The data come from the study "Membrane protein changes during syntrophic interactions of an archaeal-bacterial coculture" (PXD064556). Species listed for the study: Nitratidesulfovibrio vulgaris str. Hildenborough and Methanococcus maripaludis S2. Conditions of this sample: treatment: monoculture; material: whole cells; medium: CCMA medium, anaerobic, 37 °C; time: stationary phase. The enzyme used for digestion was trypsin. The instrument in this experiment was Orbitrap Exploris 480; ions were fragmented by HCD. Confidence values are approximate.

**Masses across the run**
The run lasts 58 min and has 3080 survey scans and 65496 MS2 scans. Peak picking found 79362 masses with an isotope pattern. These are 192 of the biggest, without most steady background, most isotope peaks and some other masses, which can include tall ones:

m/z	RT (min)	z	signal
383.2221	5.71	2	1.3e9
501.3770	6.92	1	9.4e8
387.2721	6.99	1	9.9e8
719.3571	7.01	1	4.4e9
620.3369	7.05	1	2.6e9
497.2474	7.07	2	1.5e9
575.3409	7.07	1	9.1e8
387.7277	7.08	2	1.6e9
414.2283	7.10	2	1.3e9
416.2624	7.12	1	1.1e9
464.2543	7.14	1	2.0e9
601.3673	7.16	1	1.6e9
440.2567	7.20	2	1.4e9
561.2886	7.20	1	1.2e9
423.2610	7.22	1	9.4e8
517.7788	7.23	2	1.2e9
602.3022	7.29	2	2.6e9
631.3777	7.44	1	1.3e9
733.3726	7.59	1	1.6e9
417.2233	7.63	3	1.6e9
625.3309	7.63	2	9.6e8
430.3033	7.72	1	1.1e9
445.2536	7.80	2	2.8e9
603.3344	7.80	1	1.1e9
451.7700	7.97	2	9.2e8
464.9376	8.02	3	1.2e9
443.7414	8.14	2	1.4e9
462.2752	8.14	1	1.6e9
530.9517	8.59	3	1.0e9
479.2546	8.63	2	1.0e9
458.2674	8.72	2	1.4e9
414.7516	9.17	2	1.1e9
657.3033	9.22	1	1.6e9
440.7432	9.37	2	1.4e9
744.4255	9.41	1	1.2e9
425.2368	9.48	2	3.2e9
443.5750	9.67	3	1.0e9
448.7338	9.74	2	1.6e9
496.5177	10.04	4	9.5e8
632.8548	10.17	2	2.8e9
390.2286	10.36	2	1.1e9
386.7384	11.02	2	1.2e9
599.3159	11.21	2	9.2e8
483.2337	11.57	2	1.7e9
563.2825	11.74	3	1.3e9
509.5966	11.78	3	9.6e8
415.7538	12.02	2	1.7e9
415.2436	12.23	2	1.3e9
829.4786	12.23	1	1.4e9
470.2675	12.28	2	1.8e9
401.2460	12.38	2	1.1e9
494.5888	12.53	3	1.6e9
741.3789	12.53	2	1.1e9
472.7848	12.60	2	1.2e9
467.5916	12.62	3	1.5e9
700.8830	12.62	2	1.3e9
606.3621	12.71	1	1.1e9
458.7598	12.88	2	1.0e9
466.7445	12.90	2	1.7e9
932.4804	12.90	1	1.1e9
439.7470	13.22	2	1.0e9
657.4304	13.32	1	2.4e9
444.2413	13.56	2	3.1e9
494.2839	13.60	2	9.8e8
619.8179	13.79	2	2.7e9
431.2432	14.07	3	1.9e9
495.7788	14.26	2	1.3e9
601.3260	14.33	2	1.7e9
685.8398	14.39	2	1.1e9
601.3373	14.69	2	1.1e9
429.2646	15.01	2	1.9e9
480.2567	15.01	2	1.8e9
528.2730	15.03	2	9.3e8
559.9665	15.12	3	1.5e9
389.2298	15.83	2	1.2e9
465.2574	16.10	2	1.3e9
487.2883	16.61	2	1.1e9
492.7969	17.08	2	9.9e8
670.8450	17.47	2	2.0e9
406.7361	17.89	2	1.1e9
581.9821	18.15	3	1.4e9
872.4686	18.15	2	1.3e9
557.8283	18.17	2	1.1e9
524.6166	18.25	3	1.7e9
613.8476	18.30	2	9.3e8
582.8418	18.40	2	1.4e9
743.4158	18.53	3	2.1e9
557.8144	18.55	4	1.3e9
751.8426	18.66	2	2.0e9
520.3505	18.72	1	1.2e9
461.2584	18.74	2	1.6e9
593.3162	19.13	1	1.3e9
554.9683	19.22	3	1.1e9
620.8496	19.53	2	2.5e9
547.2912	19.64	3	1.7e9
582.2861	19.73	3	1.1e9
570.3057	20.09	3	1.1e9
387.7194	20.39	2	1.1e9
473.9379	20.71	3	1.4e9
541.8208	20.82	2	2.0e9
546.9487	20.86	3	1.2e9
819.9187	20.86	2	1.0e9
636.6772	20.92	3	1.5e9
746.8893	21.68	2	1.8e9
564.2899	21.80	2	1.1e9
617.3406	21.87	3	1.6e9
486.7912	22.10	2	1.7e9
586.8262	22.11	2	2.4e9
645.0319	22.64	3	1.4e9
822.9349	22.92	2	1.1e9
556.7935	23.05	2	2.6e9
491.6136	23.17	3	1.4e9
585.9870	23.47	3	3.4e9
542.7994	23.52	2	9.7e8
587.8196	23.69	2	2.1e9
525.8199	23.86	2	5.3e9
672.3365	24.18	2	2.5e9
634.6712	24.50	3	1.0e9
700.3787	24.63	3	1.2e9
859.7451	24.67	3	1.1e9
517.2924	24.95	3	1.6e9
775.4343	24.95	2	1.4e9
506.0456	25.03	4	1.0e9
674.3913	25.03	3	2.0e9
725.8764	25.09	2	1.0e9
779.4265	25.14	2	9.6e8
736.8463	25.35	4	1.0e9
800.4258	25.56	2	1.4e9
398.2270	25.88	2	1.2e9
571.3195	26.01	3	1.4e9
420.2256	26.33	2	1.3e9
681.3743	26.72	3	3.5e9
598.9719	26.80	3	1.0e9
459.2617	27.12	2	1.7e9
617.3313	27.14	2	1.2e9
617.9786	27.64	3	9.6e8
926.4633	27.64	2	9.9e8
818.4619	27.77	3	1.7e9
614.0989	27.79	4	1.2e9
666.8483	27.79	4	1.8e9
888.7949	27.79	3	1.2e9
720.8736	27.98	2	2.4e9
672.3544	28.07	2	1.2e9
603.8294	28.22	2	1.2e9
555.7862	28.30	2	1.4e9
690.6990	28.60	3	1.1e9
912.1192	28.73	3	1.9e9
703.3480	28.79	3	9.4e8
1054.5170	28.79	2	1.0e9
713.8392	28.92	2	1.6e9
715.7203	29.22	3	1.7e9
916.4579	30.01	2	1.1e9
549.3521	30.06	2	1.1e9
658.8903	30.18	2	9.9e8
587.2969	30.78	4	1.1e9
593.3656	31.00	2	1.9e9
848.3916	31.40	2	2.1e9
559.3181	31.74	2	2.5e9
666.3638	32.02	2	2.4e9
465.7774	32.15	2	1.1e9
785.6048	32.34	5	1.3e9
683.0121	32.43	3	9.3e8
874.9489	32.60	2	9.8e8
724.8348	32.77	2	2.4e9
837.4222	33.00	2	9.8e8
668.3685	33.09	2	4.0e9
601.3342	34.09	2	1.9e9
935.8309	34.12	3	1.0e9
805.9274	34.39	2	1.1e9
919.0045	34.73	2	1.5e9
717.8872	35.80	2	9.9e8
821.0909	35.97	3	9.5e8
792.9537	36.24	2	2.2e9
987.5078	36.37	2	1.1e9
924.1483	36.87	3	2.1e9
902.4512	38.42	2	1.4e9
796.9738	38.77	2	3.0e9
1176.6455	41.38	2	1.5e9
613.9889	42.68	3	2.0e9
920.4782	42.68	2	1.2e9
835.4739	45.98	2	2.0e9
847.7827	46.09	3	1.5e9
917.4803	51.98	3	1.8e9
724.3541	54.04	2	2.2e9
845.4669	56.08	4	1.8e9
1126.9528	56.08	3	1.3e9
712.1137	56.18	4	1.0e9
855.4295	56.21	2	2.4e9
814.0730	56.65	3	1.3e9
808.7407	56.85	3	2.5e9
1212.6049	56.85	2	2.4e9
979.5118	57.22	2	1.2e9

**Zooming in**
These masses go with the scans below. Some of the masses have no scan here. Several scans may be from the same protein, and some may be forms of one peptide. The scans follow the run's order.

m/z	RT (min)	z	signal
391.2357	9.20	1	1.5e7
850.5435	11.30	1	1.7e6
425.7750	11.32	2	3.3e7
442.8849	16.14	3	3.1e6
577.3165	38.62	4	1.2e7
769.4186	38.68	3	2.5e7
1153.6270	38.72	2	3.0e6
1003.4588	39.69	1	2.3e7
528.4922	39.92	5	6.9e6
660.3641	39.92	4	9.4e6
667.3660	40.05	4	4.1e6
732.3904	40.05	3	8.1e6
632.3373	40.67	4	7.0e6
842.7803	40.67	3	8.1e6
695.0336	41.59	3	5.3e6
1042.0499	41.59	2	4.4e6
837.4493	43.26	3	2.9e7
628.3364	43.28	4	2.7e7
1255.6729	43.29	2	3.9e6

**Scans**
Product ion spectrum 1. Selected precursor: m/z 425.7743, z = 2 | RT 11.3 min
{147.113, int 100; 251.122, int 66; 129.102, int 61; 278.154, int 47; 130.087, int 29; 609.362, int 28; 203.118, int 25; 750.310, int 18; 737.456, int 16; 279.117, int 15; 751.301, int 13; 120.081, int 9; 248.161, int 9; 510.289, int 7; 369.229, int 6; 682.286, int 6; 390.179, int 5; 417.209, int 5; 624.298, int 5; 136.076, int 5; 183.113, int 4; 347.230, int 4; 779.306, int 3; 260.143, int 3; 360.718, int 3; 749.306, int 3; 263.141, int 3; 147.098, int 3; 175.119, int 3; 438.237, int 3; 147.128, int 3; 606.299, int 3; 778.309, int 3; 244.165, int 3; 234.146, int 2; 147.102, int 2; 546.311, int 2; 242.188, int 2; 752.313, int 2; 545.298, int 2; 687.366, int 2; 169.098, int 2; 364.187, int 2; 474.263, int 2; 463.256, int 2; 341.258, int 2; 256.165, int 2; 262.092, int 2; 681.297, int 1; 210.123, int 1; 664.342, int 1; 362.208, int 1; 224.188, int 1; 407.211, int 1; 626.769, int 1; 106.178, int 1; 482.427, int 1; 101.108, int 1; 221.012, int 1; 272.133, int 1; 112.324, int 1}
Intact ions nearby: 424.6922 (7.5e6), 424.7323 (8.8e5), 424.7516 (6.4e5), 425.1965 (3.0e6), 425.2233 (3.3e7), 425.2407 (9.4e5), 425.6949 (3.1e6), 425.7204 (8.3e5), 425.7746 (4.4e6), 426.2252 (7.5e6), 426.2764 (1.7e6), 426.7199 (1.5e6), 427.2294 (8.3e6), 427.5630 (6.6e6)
ID: IKVYVTK (confident)
Protein: Protein translation factor SUI1 homolog (MMP1406, Q6LXE5)
Ion assignments: {"y1+": 147.113, "y1-H2O+": 129.102, "y1-NH3+": 130.087, "y5+": 609.362, "y6+": 737.456, "y2+": 248.161, "y4+": 510.289, "y6++": 369.229, "imm Y": 136.076, "y3+": 347.230, "y6-NH3++": 360.718, "b2+": 242.188, "internal YVT": 364.187, "internal VYVT": 463.256, "b3+": 341.258, "internal VYV": 362.208, "imm K": 101.108}

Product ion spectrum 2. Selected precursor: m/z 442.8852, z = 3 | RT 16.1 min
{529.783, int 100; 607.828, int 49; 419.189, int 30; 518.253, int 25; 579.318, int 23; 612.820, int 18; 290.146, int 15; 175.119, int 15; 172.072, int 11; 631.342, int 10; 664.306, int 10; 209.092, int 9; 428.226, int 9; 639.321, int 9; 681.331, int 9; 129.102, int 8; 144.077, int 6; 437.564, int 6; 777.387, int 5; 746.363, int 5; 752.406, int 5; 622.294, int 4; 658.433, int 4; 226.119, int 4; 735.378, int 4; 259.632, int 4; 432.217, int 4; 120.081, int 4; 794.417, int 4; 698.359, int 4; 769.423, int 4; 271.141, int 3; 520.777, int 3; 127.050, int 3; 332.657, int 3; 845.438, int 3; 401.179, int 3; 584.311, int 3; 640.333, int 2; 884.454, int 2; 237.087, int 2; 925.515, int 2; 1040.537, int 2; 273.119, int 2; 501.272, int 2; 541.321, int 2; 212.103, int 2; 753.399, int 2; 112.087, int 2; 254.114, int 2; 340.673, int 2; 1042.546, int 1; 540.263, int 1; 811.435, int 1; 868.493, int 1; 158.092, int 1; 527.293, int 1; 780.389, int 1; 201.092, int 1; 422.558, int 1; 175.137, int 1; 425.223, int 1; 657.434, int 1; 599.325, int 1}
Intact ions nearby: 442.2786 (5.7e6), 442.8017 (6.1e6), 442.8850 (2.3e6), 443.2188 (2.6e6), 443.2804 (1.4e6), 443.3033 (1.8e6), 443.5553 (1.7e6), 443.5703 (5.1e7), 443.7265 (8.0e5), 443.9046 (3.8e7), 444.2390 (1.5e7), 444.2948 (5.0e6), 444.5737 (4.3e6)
ID: no peptide assigned
A peptide near this m/z would explain some peaks: NGVGRVDIVEDR/3 at m/z 443.57, with b2+ 172.072, y1+ 175.119, b3+ 271.141, y2+ 290.146, y3+ 419.189, y4+ 518.253, y5+ 631.342, b7+ 698.359, y6+ 746.363, y7+ 845.438

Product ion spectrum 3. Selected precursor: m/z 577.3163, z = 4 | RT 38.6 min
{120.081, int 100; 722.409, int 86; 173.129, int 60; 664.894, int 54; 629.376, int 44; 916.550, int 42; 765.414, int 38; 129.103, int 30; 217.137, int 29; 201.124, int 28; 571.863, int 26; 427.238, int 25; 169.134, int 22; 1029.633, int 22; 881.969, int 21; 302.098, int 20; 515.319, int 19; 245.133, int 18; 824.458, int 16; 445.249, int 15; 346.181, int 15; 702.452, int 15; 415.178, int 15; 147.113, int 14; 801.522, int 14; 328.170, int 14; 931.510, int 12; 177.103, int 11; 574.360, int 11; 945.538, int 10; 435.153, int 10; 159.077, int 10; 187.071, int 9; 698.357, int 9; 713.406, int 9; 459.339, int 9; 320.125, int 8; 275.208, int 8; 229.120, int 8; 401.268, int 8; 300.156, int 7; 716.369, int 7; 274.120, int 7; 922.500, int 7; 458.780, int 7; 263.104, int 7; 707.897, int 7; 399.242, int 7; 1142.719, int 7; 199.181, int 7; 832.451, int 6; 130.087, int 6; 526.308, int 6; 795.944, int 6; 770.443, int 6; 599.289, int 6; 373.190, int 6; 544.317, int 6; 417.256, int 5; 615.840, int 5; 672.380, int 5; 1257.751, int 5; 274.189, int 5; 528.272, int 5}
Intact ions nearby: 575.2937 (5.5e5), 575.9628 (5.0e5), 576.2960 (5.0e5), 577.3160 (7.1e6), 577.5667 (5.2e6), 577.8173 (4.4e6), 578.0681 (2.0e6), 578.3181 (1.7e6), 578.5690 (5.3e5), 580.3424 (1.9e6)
ID: LMTVVDGFDADLIDVKDLAKK (confident)
Protein: Protein translation factor SUI1 homolog (MMP1406, Q6LXE5)
Ion assignments: {"imm F": 120.081, "y13++": 722.409, "internal TV-CO": 173.129, "y12++": 664.894, "y11++": 629.376, "y8+": 916.550, "y1-H2O+": 129.103, "a2+": 217.137, "internal TV": 201.124, "y10++": 571.863, "b4-H2O+": 427.238, "y9+": 1029.633, "y16++": 881.969, "internal DAD": 302.098, "y9++": 515.319, "b2+": 245.133, "y15++": 824.458, "b4+": 445.249, "b3+": 346.181, "y6+": 702.452, "y1+": 147.113, "y7+": 801.522, "b3-H2O+": 328.170, "y17++": 931.510, "y5+": 574.360, "internal DGFD": 435.153, "internal DA-CO": 159.077, "internal DA": 187.071, "b7-H2O+": 698.357, "y13-H2O++": 713.406, "internal DGF": 320.125, "y2+": 275.208, "internal DL": 229.120, "y7++": 401.268, "internal ADL": 300.156, "b7+": 716.369, "y17-H2O++": 922.500, "y8++": 458.780, "internal FD": 263.104, "y10+": 1142.719, "y1-NH3+": 130.087, "b5-H2O+": 526.308, "y14++": 795.944, "b5+": 544.317, "a4+": 417.256, "y11+": 1257.751}

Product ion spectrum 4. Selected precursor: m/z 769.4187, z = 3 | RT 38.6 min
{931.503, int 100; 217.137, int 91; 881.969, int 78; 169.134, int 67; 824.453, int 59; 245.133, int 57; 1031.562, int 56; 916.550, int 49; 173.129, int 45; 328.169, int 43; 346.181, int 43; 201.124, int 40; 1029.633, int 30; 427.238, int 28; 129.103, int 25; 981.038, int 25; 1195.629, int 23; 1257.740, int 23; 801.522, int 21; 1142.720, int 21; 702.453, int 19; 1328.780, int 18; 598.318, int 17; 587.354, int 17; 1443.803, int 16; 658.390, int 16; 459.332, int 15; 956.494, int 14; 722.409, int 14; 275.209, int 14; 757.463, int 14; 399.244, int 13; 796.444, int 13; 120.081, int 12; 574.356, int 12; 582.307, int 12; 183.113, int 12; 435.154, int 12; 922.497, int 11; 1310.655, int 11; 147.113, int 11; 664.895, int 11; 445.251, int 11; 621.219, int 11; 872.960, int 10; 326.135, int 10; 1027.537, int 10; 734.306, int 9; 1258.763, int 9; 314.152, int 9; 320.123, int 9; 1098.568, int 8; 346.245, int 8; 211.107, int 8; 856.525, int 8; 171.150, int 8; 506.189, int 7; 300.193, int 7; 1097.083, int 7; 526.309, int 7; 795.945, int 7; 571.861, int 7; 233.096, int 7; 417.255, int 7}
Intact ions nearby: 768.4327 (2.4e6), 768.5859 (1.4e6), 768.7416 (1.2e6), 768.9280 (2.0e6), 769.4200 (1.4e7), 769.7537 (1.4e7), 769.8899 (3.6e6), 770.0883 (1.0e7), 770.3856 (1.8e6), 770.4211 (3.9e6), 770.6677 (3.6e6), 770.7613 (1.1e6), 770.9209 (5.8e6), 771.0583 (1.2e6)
The same neutral mass as scan 3, at another charge and at about the same time. Shared peaks include that scan's y10++, y11+, y12++, y13++, y14++, y15++, y16++ and y17++.
ID: LMTVVDGFDADLIDVKDLAKK (confident)
Protein: Protein translation factor SUI1 homolog (MMP1406, Q6LXE5)
Ion assignments: {"y17++": 931.503, "a2+": 217.137, "y16++": 881.969, "y15++": 824.453, "b2+": 245.133, "y19++": 1031.562, "y8+": 916.550, "internal TV-CO": 173.129, "b3-H2O+": 328.169, "b3+": 346.181, "internal TV": 201.124, "y9+": 1029.633, "b4-H2O+": 427.238, "y1-H2O+": 129.103, "y18++": 981.038, "y11+": 1257.740, "y7+": 801.522, "y10+": 1142.720, "y6+": 702.453, "y12+": 1328.780, "y13+": 1443.803, "y4+": 459.332, "y13++": 722.409, "y2+": 275.209, "y14++ 13C": 796.444, "imm F": 120.081, "y5+": 574.356, "internal TV-H2O": 183.113, "internal DGFD": 435.154, "y17-H2O++": 922.497, "y1+": 147.113, "y12++": 664.895, "b4+": 445.251, "y16-H2O++": 872.960, "internal DGF": 320.123, "y3+": 346.245, "internal TVV": 300.193, "y20++": 1097.083, "b5-H2O+": 526.309, "y14++": 795.945, "y10++": 571.861, "internal MT": 233.096, "a4+": 417.255}

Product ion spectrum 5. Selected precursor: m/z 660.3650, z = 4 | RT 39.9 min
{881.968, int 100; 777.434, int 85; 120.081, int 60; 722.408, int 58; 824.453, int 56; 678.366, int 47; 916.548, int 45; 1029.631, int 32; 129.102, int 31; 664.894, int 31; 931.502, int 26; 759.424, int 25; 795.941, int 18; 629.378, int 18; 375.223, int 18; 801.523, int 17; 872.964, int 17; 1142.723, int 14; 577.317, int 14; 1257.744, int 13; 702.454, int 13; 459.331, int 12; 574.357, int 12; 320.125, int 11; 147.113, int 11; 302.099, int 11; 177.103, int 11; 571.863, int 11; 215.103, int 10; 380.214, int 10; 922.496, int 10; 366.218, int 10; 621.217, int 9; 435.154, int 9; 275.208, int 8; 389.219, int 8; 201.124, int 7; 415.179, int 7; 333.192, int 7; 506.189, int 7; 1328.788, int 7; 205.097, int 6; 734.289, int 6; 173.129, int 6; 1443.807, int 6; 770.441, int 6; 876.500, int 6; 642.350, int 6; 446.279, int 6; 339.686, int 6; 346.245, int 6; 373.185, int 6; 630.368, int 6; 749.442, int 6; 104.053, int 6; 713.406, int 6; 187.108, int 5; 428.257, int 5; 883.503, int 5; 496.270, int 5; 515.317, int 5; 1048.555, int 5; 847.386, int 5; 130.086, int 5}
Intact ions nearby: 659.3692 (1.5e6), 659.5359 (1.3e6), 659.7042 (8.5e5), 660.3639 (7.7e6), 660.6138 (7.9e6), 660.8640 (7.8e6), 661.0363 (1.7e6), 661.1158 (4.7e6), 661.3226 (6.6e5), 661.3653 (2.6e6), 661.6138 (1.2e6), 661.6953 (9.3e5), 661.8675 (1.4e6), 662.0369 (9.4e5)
Compared with scan 3, the neutral mass is about 332.19 Da heavier. Shared peaks include scan 3's y11+, y11++, y12++, y13++, y14++, y15++, y16++ and y17++. Moved by the same mass: scan 3's b2+ to 577.317 (b5+ here), b3+ to 678.366 (b6+ here), b4+ to 777.434 (b7+ here), b5+ to 876.500 (b8+ here), b7+ to 1048.555 (b10+ here).
ID: FGKLMTVVDGFDADLIDVKDLAKK (confident)
Protein: Protein translation factor SUI1 homolog (MMP1406, Q6LXE5)
Ion assignments: {"y16++": 881.968, "b7+": 777.434, "imm F": 120.081, "y13++": 722.408, "y15++": 824.453, "b6+": 678.366, "y8+": 916.548, "y9+": 1029.631, "y1-H2O+": 129.102, "y12++": 664.894, "y17++": 931.502, "b7-H2O+": 759.424, "y14++": 795.941, "y11++": 629.378, "y7+": 801.523, "y16-H2O++": 872.964, "y10+": 1142.723, "b5+": 577.317, "y11+": 1257.744, "y6+": 702.454, "y4+": 459.331, "y5+": 574.357, "internal DGF": 320.125, "y1+": 147.113, "internal DAD": 302.099, "a2+": 177.103, "y10++": 571.863, "internal VD": 215.103, "b7-H2O++": 380.214, "y17-H2O++": 922.496, "internal DGFD": 435.154, "y2+": 275.208, "b7++": 389.219, "internal TV": 201.124, "b3+": 333.192, "y12+": 1328.788, "b2+": 205.097, "internal TV-CO": 173.129, "y13+": 1443.807, "b8+": 876.500, "b4+": 446.279, "b6++": 339.686, "y3+": 346.245, "a7+": 749.442, "imm M": 104.053, "y13-H2O++": 713.406, "internal VD-CO": 187.108, "b9++": 496.270, "y9++": 515.317, "b10+": 1048.555, "y1-NH3+": 130.086}

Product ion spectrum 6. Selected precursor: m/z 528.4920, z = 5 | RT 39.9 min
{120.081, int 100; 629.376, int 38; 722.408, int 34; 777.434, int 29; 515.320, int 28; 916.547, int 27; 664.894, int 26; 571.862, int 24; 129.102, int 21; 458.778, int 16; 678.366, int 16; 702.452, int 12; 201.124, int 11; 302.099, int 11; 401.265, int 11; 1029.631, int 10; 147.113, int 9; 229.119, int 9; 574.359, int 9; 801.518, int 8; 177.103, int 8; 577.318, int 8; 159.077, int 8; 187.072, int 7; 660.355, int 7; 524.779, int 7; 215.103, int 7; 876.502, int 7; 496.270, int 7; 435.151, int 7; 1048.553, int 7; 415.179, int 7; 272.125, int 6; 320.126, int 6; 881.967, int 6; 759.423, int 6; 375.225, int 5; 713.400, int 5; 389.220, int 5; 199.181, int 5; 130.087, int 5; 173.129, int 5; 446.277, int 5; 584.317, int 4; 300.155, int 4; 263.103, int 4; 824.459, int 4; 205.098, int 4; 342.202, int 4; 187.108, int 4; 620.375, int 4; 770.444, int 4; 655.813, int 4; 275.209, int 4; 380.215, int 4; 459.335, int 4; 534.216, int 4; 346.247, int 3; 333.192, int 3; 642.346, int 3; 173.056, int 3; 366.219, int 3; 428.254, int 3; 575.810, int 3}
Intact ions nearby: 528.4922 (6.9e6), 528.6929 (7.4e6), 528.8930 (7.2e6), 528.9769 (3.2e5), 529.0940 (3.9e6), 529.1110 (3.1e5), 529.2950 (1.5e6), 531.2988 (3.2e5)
Same neutral mass as scan 5, at another charge and at about the same time. Recurring here: that scan's y9+, y9++, y10++, y11++, y12++, y13++, y15++ and y16++.
ID: FGKLMTVVDGFDADLIDVKDLAKK (confident)
Protein: Protein translation factor SUI1 homolog (MMP1406, Q6LXE5)
Ion assignments: {"imm F": 120.081, "y11++": 629.376, "y13++": 722.408, "b7+": 777.434, "y9++": 515.320, "y8+": 916.547, "y12++": 664.894, "y10++": 571.862, "y1-H2O+": 129.102, "y8++": 458.778, "b6+": 678.366, "y6+": 702.452, "internal TV": 201.124, "internal DAD": 302.099, "y7++": 401.265, "y9+": 1029.631, "y1+": 147.113, "internal DL": 229.119, "y5+": 574.359, "y7+": 801.518, "a2+": 177.103, "b5+": 577.318, "internal DA-CO": 159.077, "internal DA": 187.072, "b6-H2O+": 660.355, "b10++": 524.779, "internal VD": 215.103, "b8+": 876.502, "b9++": 496.270, "internal DGFD": 435.151, "b10+": 1048.553, "internal VDG": 272.125, "internal DGF": 320.126, "y16++": 881.967, "b7-H2O+": 759.423, "y13-H2O++": 713.400, "b7++": 389.220, "y1-NH3+": 130.087, "internal TV-CO": 173.129, "b4+": 446.277, "internal ADL": 300.155, "internal FD": 263.103, "y15++": 824.459, "b2+": 205.098, "internal DLI": 342.202, "internal VD-CO": 187.108, "y11-H2O++": 620.375, "y2+": 275.209, "b7-H2O++": 380.215, "y3+": 346.247, "b3+": 333.192, "internal DG": 173.056, "internal KDLA": 428.254}

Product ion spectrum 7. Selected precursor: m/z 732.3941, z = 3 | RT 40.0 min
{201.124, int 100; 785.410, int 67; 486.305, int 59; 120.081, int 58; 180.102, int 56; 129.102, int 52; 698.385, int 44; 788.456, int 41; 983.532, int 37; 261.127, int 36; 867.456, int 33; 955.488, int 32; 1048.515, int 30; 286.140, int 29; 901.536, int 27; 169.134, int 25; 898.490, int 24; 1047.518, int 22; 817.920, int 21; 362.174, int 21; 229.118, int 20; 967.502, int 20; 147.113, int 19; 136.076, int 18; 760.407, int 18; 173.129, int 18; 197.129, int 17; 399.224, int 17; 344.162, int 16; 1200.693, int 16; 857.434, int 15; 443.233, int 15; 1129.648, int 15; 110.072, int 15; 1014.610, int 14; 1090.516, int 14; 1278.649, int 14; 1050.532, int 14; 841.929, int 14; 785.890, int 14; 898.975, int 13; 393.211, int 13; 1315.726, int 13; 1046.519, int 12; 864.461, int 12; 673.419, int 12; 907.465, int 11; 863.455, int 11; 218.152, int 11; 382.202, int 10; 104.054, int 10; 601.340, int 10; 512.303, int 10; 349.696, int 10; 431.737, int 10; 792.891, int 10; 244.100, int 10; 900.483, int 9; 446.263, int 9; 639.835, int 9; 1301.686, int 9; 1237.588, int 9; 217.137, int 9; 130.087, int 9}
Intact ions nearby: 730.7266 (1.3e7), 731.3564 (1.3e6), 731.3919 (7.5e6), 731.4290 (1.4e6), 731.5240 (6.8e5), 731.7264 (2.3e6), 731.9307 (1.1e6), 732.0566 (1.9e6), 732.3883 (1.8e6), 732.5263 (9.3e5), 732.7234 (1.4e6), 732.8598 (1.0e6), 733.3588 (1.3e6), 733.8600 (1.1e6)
ID: LM(ox)TVVDGFDADLIDVKDLAK via the M+1 peak (probable)
Protein: Protein translation factor SUI1 homolog (MMP1406, Q6LXE5)
Ion assignments: {"y2-NH3+": 201.124, "imm F": 120.081, "y1-H2O+": 129.102, "y7+": 788.456, "b2+": 261.127, "y16++": 867.456, "y8+": 901.536, "y15++": 817.920, "b3+": 362.174, "y18++": 967.502, "y1+": 147.113, "y14++": 760.407, "b2-CH4SO+": 197.129, "b3-H2O+": 344.162, "y11+": 1200.693, "b4-H2O+": 443.233, "y10+": 1129.648, "y9+": 1014.610, "y12+": 1315.726, "y6+": 673.419, "y2+": 218.152, "imm M": 104.054, "y4+": 446.263, "y1-NH3+": 130.087}

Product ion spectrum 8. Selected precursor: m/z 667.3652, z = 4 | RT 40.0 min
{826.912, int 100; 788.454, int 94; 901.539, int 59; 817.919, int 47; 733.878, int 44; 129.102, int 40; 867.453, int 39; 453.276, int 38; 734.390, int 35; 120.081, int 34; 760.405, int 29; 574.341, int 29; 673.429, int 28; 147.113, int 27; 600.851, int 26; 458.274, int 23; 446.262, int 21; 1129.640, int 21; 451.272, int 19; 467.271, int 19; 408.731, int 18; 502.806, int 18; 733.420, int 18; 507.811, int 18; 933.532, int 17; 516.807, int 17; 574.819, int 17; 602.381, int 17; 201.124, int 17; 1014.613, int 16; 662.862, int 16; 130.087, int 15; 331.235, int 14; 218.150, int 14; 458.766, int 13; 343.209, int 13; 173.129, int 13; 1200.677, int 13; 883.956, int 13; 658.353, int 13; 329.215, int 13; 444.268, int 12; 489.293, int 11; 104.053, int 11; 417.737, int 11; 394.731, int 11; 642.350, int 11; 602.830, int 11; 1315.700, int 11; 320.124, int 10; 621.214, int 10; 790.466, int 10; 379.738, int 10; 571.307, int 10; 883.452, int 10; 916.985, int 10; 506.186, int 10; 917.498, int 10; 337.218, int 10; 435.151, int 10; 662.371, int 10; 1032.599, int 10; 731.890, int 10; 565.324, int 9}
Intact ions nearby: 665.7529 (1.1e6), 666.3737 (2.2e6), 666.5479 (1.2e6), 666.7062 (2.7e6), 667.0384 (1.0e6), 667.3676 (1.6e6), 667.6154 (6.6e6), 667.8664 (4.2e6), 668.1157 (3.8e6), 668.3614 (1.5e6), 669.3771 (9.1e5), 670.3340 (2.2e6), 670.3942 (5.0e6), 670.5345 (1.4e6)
ID: RFGKLMTVVDGFDADLIDVKDLAK (confident)
Protein: Protein translation factor SUI1 homolog (MMP1406, Q6LXE5)
Ion assignments: {"b15++": 826.912, "y7+": 788.454, "y8+": 901.539, "y15++": 817.919, "b13++": 733.878, "y1-H2O+": 129.102, "y16++": 867.453, "imm F": 120.081, "y14++": 760.405, "y6+": 673.429, "y1+": 147.113, "y11++": 600.851, "b8-H2O++": 458.274, "y4+": 446.262, "y10+": 1129.640, "y8++": 451.272, "b8++": 467.271, "b7-H2O++": 408.731, "b6+": 733.420, "y9++": 507.811, "b8+": 933.532, "b9++": 516.807, "b5+": 602.381, "y2-NH3+": 201.124, "y9+": 1014.613, "p-H2O++++": 662.862, "y1-NH3+": 130.087, "y3+": 331.235, "y2+": 218.150, "y11+": 1200.677, "b16++ 13C": 883.956, "y12++": 658.353, "b4+": 489.293, "imm M": 104.053, "b7++": 417.737, "y7++": 394.731, "b11++": 602.830, "y12+": 1315.700, "internal DGF": 320.124, "b16++": 883.452, "y17++": 916.985, "y6++": 337.218, "internal DGFD": 435.151, "b9+": 1032.599, "y13++": 731.890, "y10++": 565.324}

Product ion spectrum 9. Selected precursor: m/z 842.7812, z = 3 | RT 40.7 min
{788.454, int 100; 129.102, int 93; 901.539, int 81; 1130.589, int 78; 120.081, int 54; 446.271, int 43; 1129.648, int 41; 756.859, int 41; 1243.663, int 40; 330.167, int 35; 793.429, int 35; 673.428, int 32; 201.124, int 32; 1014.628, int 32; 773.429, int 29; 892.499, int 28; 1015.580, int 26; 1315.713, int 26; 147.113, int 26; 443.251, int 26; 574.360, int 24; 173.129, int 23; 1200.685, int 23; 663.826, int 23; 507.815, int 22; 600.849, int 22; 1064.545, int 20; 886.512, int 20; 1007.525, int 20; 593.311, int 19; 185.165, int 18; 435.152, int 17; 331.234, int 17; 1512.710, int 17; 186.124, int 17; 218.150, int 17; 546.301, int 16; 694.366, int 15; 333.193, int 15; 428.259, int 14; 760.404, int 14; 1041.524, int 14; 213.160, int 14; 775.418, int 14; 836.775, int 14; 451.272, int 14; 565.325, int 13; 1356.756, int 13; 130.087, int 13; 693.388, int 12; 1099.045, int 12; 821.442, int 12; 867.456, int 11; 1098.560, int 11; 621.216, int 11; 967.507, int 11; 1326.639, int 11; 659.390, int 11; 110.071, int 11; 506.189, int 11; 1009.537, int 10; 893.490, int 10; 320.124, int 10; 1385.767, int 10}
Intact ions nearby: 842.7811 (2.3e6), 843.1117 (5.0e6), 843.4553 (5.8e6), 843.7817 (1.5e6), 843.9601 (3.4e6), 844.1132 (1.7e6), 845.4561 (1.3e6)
Compared with scan 8, the neutral mass is about 140.11 Da lighter. The peaks in common include scan 8's y9++, y10+, y10++, y11+, y11++, y12+, y14++ and y16++. Moved by the same mass, divided by the ion's charge: that scan's b6+ to 593.311 (b5+ here), b8+ to 793.429 (b7+ here), b9+ to 892.499 (b8+ here), b13++ to 663.826 (b12++ here), b15++ to 756.859 (b14++ here).
ID: FGKLM(ox)TVVDGFDADLIDVKDLAK (confident)
Protein: Protein translation factor SUI1 homolog (MMP1406, Q6LXE5)
Ion assignments: {"y7+": 788.454, "y1-H2O+": 129.102, "y8+": 901.539, "imm F": 120.081, "y10+": 1129.648, "b14++": 756.859, "b7+": 793.429, "y6+": 673.428, "y2-NH3+": 201.124, "y9+": 1014.628, "b8+": 892.499, "y12+": 1315.713, "y1+": 147.113, "y5+": 574.360, "y11+": 1200.685, "b12++": 663.826, "y9++": 507.815, "y11++": 600.849, "b10+": 1064.545, "b9+": 1007.525, "b5+": 593.311, "internal DGFD": 435.152, "y3+": 331.234, "b14+": 1512.710, "internal GK": 186.124, "y2+": 218.150, "b6+": 694.366, "b3+": 333.193, "y14++": 760.404, "b7-H2O+": 775.418, "p-H2O+++": 836.775, "y8++": 451.272, "y10++": 565.325, "y1-NH3+": 130.087, "p-CH4SO+++": 821.442, "y16++": 867.456, "b20++": 1098.560, "y18++": 967.507, "b12+": 1326.639, "internal DGF": 320.124}
Looks chimeric with: SLELIDELNINGTVR/2 at m/z 843.46, with b3+ 330.167, b4+ 443.251, y5+ 546.301, y6+ 659.390, y7+ 773.429, y8+ 886.512, y10+ 1130.589, y11+ 1243.663, y12+ 1356.756

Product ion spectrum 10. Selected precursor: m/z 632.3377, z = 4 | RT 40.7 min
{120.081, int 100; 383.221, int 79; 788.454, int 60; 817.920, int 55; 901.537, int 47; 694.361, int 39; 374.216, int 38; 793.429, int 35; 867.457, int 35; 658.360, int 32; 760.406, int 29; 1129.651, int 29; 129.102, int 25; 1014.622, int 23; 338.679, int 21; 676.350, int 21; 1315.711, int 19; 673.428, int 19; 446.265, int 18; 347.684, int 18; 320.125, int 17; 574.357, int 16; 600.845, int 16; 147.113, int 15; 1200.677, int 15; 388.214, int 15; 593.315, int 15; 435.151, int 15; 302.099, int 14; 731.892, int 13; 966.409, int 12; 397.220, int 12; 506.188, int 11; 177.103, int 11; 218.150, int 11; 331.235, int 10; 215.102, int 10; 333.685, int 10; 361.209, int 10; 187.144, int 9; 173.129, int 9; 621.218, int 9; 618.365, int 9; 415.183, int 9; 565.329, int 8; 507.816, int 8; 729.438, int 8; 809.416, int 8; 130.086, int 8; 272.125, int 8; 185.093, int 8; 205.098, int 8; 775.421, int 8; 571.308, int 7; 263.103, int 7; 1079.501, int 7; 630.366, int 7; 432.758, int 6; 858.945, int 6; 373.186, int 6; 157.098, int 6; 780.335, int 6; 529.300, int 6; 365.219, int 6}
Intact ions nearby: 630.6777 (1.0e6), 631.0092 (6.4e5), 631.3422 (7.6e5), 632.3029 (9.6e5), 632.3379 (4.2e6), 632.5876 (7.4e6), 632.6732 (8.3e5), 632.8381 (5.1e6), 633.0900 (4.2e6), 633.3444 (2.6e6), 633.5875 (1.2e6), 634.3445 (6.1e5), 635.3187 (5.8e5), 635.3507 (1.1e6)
The same neutral mass as scan 9, at another charge and at about the same time. Recurring here: that scan's y9++, y10+, y10++, y11+, y11++, y12+, y14++ and y16++.
ID: FGKLM(ox)TVVDGFDADLIDVKDLAK (confident)
Protein: Protein translation factor SUI1 homolog (MMP1406, Q6LXE5)
Ion assignments: {"imm F": 120.081, "y7+": 788.454, "y15++": 817.920, "y8+": 901.537, "b6+": 694.361, "b7+": 793.429, "y16++": 867.457, "y12++": 658.360, "y14++": 760.406, "y10+": 1129.651, "y1-H2O+": 129.102, "y9+": 1014.622, "b6-H2O++": 338.679, "b6-H2O+": 676.350, "y12+": 1315.711, "y6+": 673.428, "y4+": 446.265, "b6++": 347.684, "internal DGF": 320.125, "y5+": 574.357, "y11++": 600.845, "y1+": 147.113, "y11+": 1200.677, "b7-H2O++": 388.214, "b5+": 593.315, "internal DGFD": 435.151, "internal DAD": 302.099, "y13++": 731.892, "b7++": 397.220, "a2+": 177.103, "y2+": 218.150, "y3+": 331.235, "internal VD": 215.102, "internal DADL": 415.183, "y10++": 565.329, "y9++": 507.816, "y1-NH3+": 130.086, "internal VDG": 272.125, "b2+": 205.098, "b7-H2O+": 775.421, "internal FD": 263.103, "b6-CH4SO+": 630.366, "y16-NH3++": 858.945}

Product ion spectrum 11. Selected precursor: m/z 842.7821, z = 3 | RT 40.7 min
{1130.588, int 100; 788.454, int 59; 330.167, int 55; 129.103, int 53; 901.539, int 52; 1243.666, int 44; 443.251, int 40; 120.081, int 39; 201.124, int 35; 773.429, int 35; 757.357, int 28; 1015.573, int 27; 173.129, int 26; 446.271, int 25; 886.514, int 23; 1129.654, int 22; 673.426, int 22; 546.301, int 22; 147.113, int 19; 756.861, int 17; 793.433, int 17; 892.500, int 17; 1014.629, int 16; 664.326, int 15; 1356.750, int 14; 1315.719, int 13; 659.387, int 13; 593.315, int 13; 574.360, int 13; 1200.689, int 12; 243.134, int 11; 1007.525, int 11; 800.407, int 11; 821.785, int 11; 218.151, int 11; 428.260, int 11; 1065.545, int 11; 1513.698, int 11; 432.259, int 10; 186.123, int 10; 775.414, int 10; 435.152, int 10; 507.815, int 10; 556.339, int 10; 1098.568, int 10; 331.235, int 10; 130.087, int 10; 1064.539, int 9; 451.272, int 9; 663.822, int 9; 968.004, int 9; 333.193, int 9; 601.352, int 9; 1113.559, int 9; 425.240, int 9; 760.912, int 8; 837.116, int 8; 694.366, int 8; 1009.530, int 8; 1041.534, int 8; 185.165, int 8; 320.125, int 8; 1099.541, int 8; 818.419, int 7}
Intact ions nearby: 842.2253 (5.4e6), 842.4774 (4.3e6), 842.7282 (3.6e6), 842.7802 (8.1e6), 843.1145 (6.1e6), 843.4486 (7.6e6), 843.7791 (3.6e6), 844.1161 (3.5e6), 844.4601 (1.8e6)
Same precursor as scan 9 and at about the same time. Recurring here: scan 9's y7+, y8+, y8++, y9+, y9++, y10+, y11+ and y12+.
ID: FGKLM(ox)TVVDGFDADLIDVKDLAK (confident)
Protein: Protein translation factor SUI1 homolog (MMP1406, Q6LXE5)
Ion assignments: {"y7+": 788.454, "y1-H2O+": 129.103, "y8+": 901.539, "imm F": 120.081, "y2-NH3+": 201.124, "b14++ 13C": 757.357, "b4+": 446.271, "y10+": 1129.654, "y6+": 673.426, "y1+": 147.113, "b14++": 756.861, "b7+": 793.433, "b8+": 892.500, "y9+": 1014.629, "b12++ 13C": 664.326, "y12+": 1315.719, "b5+": 593.315, "y5+": 574.360, "y11+": 1200.689, "b9+": 1007.525, "y2+": 218.151, "b4-H2O+": 428.260, "b10+ 13C": 1065.545, "internal GK": 186.123, "b7-H2O+": 775.414, "internal DGFD": 435.152, "y9++": 507.815, "y5-H2O+": 556.339, "b20++": 1098.568, "y3+": 331.235, "y1-NH3+": 130.087, "b10+": 1064.539, "y8++": 451.272, "b12++": 663.822, "b3+": 333.193, "p-NH3+++": 837.116, "b6+": 694.366, "internal DGF": 320.125}
Looks chimeric with: SLELIDELNINGTVR/2 at m/z 843.46, with b3+ 330.167, y4+ 432.259, b4+ 443.251, y5+ 546.301, y6+ 659.387, y7+ 773.429, b7+ 800.407, y8+ 886.514, y10+ 1130.588, y11+ 1243.666, y12+ 1356.750

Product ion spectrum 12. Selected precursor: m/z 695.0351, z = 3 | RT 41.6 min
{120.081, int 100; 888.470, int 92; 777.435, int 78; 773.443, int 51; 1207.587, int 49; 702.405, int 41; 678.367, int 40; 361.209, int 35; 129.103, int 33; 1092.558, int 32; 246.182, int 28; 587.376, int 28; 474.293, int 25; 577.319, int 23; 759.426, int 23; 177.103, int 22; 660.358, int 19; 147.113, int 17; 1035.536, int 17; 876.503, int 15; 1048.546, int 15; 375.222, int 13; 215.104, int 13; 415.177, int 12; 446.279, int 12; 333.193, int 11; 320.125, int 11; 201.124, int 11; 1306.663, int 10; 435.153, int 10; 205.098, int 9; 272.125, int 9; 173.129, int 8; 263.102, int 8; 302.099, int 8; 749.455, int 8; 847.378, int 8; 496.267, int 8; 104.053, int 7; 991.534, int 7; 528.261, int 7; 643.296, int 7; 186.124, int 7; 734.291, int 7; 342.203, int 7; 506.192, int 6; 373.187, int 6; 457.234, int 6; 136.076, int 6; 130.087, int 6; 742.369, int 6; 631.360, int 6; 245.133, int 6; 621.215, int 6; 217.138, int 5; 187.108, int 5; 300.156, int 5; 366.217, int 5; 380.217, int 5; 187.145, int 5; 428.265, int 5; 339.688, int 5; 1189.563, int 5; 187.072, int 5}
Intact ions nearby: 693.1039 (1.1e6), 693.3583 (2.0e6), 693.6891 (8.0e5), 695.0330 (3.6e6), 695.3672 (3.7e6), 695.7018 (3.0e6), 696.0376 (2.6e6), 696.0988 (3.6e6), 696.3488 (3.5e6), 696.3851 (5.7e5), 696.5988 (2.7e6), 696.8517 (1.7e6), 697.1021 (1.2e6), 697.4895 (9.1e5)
Compared with scan 6, the neutral mass is about 555.34 Da lighter. Recurring here: scan 6's b4+, b5+, b6+, b7+, b8+, b9++, b10+ and y1+. Moved by the same mass: that scan's y7+ to 246.182 (y2+ here), y8+ to 361.209 (y3+ here), y9+ to 474.293 (y4+ here).
ID: FGKLMTVVDGFDADLIDVK (confident)
Protein: Protein translation factor SUI1 homolog (MMP1406, Q6LXE5)
Ion assignments: {"imm F": 120.081, "y8+": 888.470, "b7+": 777.435, "y7+": 773.443, "y11+": 1207.587, "y6+": 702.405, "b6+": 678.367, "y3+": 361.209, "y1-H2O+": 129.103, "y10+": 1092.558, "y2+": 246.182, "y5+": 587.376, "y4+": 474.293, "b5+": 577.319, "b7-H2O+": 759.426, "a2+": 177.103, "b6-H2O+": 660.358, "y1+": 147.113, "y9+": 1035.536, "b8+": 876.503, "b10+": 1048.546, "internal VD": 215.104, "b4+": 446.279, "b3+": 333.193, "internal DGF": 320.125, "internal TV": 201.124, "y12+": 1306.663, "internal DGFD": 435.153, "b2+": 205.098, "internal VDG": 272.125, "internal TV-CO": 173.129, "internal FD": 263.102, "internal DAD": 302.099, "b9++": 496.267, "imm M": 104.053, "b9+": 991.534, "internal GK": 186.124, "internal DLI": 342.203, "internal DLID": 457.234, "y1-NH3+": 130.087, "internal LM": 245.133, "internal LM-CO": 217.138, "internal VD-CO": 187.108, "internal ADL": 300.156, "b7-H2O++": 380.217, "b4-H2O+": 428.265, "b6++": 339.688, "internal DA": 187.072}

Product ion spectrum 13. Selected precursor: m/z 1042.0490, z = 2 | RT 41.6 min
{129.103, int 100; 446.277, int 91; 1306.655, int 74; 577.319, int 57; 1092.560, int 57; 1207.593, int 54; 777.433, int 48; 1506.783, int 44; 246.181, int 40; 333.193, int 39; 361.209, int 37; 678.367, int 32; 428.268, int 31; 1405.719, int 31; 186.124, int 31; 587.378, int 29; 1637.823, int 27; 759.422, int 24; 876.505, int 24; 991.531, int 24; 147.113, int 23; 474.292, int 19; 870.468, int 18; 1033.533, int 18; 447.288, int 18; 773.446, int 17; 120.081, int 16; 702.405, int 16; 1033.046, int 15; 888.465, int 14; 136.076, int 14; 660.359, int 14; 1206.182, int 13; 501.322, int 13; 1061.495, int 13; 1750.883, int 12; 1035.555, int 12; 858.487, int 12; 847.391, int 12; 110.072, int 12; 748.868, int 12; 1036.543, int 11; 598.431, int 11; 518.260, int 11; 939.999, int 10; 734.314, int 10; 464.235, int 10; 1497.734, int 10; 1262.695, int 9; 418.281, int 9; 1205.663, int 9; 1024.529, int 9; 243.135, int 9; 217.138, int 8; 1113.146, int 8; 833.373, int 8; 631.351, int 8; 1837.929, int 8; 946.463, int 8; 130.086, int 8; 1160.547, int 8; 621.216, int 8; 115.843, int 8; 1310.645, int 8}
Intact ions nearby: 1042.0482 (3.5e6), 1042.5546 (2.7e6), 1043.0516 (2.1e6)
The same neutral mass as scan 12, at another charge and at about the same time. Shared peaks include that scan's y4+, y5+, y6+, y7+, y8+, y10+, y11+ and y12+.
ID: FGKLMTVVDGFDADLIDVK (confident)
Protein: Protein translation factor SUI1 homolog (MMP1406, Q6LXE5)
Ion assignments: {"y1-H2O+": 129.103, "b4+": 446.277, "y12+": 1306.655, "b5+": 577.319, "y10+": 1092.560, "y11+": 1207.593, "b7+": 777.433, "y14+": 1506.783, "y2+": 246.181, "b3+": 333.193, "y3+": 361.209, "b6+": 678.367, "b4-H2O+": 428.268, "y13+": 1405.719, "internal GK": 186.124, "y5+": 587.378, "y15+": 1637.823, "b7-H2O+": 759.422, "b8+": 876.505, "b9+": 991.531, "y1+": 147.113, "y4+": 474.292, "y8-H2O+": 870.468, "p-NH3++": 1033.533, "y7+": 773.446, "imm F": 120.081, "y6+": 702.405, "p-H2O++": 1033.046, "y8+": 888.465, "b6-H2O+": 660.359, "y16+": 1750.883, "b8-H2O+": 858.487, "b14++": 748.868, "y17++": 939.999, "a4+": 418.281, "b17+": 1837.929, "y1-NH3+": 130.086, "b12+": 1310.645}

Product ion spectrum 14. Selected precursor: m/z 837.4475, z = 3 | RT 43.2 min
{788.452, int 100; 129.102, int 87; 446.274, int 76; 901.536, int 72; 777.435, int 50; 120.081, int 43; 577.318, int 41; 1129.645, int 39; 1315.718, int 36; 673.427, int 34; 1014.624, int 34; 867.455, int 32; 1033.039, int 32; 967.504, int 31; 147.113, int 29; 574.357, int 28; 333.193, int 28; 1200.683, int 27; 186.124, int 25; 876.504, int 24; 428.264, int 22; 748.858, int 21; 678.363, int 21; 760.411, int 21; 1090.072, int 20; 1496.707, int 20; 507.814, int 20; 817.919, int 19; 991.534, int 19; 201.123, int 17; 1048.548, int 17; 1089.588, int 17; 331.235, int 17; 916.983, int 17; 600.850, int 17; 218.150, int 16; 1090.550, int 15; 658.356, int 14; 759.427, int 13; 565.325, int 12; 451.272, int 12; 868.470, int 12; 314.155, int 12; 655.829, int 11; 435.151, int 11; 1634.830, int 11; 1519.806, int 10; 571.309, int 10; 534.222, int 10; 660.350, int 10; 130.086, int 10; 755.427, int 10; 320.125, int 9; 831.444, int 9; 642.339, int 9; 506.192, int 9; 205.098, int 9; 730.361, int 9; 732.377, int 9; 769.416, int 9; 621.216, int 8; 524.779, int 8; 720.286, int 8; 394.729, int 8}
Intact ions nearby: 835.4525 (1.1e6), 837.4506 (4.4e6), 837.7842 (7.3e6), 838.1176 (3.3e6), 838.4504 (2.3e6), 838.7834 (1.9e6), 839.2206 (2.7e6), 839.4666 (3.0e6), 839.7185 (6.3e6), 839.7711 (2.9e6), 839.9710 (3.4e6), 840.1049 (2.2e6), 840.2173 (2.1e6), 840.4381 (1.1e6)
Compared with scan 10, the neutral mass is about 16.00 Da lighter. Recurring here: scan 10's y10++, y11+, y11++, y12+, y12++, y14++, y15++ and y16++. Moved by the same mass: scan 10's b5+ to 577.318, b6+ to 678.363, b7+ to 777.435.
ID: FGKLMTVVDGFDADLIDVKDLAK (confident)
Protein: Protein translation factor SUI1 homolog (MMP1406, Q6LXE5)
Ion assignments: {"y7+": 788.452, "y1-H2O+": 129.102, "b4+": 446.274, "y8+": 901.536, "b7+": 777.435, "imm F": 120.081, "b5+": 577.318, "y10+": 1129.645, "y12+": 1315.718, "y6+": 673.427, "y9+": 1014.624, "y16++": 867.455, "b19++": 1033.039, "y18++": 967.504, "y1+": 147.113, "y5+": 574.357, "b3+": 333.193, "y11+": 1200.683, "internal GK": 186.124, "b8+": 876.504, "b4-H2O+": 428.264, "b14++": 748.858, "b6+": 678.363, "y14++": 760.411, "b14+": 1496.707, "y9++": 507.814, "y15++": 817.919, "b9+": 991.534, "y2-NH3+": 201.123, "b10+": 1048.548, "y20++": 1089.588, "y3+": 331.235, "y17++": 916.983, "y11++": 600.850, "y2+": 218.150, "b20++": 1090.550, "y12++": 658.356, "b7-H2O+": 759.427, "y10++": 565.325, "y8++": 451.272, "b12++": 655.829, "internal DGFD": 435.151, "y15+": 1634.830, "y14+": 1519.806, "b6-H2O+": 660.350, "y1-NH3+": 130.086, "internal DGF": 320.125, "p-H2O+++": 831.444, "b2+": 205.098, "y21+++": 769.416, "b10++": 524.779, "y7++": 394.729}

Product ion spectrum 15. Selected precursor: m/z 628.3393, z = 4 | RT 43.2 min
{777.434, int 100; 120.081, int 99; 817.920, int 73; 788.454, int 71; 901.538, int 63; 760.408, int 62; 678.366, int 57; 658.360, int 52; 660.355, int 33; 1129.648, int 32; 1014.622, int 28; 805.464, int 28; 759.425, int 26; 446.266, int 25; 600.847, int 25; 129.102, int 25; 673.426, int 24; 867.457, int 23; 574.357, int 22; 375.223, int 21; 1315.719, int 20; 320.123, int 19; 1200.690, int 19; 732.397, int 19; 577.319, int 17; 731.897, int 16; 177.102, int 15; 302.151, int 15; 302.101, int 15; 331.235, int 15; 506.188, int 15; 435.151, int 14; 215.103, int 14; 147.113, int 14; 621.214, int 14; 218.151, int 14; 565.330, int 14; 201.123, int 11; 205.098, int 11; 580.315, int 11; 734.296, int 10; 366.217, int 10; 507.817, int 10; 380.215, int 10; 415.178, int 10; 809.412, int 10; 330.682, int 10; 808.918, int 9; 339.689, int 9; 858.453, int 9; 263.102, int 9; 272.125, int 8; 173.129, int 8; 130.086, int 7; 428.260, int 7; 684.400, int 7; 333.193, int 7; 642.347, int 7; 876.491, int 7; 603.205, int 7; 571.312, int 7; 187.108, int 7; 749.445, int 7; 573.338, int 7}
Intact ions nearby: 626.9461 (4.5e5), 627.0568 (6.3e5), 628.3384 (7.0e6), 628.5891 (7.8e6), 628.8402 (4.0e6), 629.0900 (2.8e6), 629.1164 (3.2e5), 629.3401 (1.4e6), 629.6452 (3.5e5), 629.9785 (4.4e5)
The same neutral mass as scan 14, in a different charge state and at about the same time. Shared peaks include scan 14's y10++, y11+, y11++, y12+, y12++, y14++, y15++ and y16++.
ID: FGKLMTVVDGFDADLIDVKDLAK (confident)
Protein: Protein translation factor SUI1 homolog (MMP1406, Q6LXE5)
Ion assignments: {"b7+": 777.434, "imm F": 120.081, "y15++": 817.920, "y7+": 788.454, "y8+": 901.538, "y14++": 760.408, "b6+": 678.366, "y12++": 658.360, "b6-H2O+": 660.355, "y10+": 1129.648, "y9+": 1014.622, "b7-H2O+": 759.425, "y4+": 446.266, "y11++": 600.847, "y1-H2O+": 129.102, "y6+": 673.426, "y16++": 867.457, "y5+": 574.357, "y12+": 1315.719, "internal DGF": 320.123, "y11+": 1200.690, "y13++ 13C": 732.397, "b5+": 577.319, "y13++": 731.897, "a2+": 177.102, "internal DAD": 302.101, "y3+": 331.235, "internal DGFD": 435.151, "internal VD": 215.103, "y1+": 147.113, "y2+": 218.151, "y10++": 565.330, "y2-NH3+": 201.123, "b2+": 205.098, "y9++": 507.817, "b7-H2O++": 380.215, "y15-NH3++": 809.412, "b6-H2O++": 330.682, "y15-H2O++": 808.918, "b6++": 339.689, "y16-H2O++": 858.453, "internal FD": 263.102, "internal VDG": 272.125, "y1-NH3+": 130.086, "b3+": 333.193, "internal VD-CO": 187.108, "a7+": 749.445}

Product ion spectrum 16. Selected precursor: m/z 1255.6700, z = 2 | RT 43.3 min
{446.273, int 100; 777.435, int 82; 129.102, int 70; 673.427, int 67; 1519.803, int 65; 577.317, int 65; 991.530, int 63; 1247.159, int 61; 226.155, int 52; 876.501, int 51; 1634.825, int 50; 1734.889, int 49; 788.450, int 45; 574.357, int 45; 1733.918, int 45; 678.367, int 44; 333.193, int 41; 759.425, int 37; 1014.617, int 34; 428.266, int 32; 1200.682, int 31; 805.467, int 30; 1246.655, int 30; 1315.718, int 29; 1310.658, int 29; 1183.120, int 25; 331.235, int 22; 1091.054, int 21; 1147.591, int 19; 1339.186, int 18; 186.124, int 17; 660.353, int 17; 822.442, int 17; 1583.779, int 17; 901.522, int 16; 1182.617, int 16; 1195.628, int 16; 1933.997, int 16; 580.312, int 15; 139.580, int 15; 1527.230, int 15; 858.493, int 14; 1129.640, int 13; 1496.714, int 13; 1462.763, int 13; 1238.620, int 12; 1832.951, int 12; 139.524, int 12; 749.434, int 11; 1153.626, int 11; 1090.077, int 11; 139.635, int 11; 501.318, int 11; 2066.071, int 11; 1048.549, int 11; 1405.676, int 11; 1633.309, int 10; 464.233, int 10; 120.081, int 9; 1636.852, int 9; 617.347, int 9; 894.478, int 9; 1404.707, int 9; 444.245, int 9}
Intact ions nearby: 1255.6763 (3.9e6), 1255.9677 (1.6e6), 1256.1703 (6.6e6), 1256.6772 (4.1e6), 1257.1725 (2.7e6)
The same neutral mass as scan 15, at another charge and at about the same time. Recurring here: that scan's y5+, y6+, y7+, y8+, y9+, y10+, y11+ and y12+.
ID: FGKLMTVVDGFDADLIDVKDLAK (confident)
Protein: Protein translation factor SUI1 homolog (MMP1406, Q6LXE5)
Ion assignments: {"b4+": 446.273, "b7+": 777.435, "y1-H2O+": 129.102, "y6+": 673.427, "y14+": 1519.803, "b5+": 577.317, "b9+": 991.530, "p-NH3++": 1247.159, "b8+": 876.501, "y15+": 1634.825, "y7+": 788.450, "y5+": 574.357, "y16+": 1733.918, "b6+": 678.367, "b3+": 333.193, "b7-H2O+": 759.425, "y9+": 1014.617, "b4-H2O+": 428.266, "y11+": 1200.682, "p-H2O++": 1246.655, "y12+": 1315.718, "b12+": 1310.658, "b22++ 13C": 1183.120, "y3+": 331.235, "internal GK": 186.124, "b6-H2O+": 660.353, "y8+": 901.522, "b22++": 1182.617, "b11+": 1195.628, "y18+": 1933.997, "b8-H2O+": 858.493, "y10+": 1129.640, "b14+": 1496.714, "y13+": 1462.763, "y17+": 1832.951, "y21++": 1153.626, "b10+": 1048.549, "imm F": 120.081}

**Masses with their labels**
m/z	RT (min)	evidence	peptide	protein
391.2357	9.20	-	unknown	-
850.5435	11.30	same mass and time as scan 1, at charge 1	IKVYVTK	MMP1406
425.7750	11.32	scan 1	IKVYVTK	MMP1406
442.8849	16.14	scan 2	unknown	-
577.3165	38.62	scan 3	LMTVVDGFDADLIDVKDLAKK	MMP1406
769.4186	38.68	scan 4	LMTVVDGFDADLIDVKDLAKK	MMP1406
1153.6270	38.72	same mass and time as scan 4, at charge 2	LMTVVDGFDADLIDVKDLAKK	MMP1406
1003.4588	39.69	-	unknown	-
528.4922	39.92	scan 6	FGKLMTVVDGFDADLIDVKDLAKK	MMP1406
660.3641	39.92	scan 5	FGKLMTVVDGFDADLIDVKDLAKK	MMP1406
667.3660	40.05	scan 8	RFGKLMTVVDGFDADLIDVKDLAK	MMP1406
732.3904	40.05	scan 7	LM(ox)TVVDGFDADLIDVKDLAK via the M+1 peak	MMP1406
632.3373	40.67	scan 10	FGKLM(ox)TVVDGFDADLIDVKDLAK	MMP1406
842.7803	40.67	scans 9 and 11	FGKLM(ox)TVVDGFDADLIDVKDLAK	MMP1406
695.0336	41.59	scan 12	FGKLMTVVDGFDADLIDVK	MMP1406
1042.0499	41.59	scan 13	FGKLMTVVDGFDADLIDVK	MMP1406
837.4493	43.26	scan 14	FGKLMTVVDGFDADLIDVKDLAK	MMP1406
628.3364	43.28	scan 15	FGKLMTVVDGFDADLIDVKDLAK	MMP1406
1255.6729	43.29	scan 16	FGKLMTVVDGFDADLIDVKDLAK	MMP1406

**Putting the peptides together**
- Scans 1, 3, 4, 5, 6, 7, 8, 9, 10, 11, 12, 13, 14, 15 and 16: 7 peptides of Protein translation factor SUI1 homolog (MMP1406, Q6LXE5). These scans cover residues 27-33 and 35-59 of its 102 residues.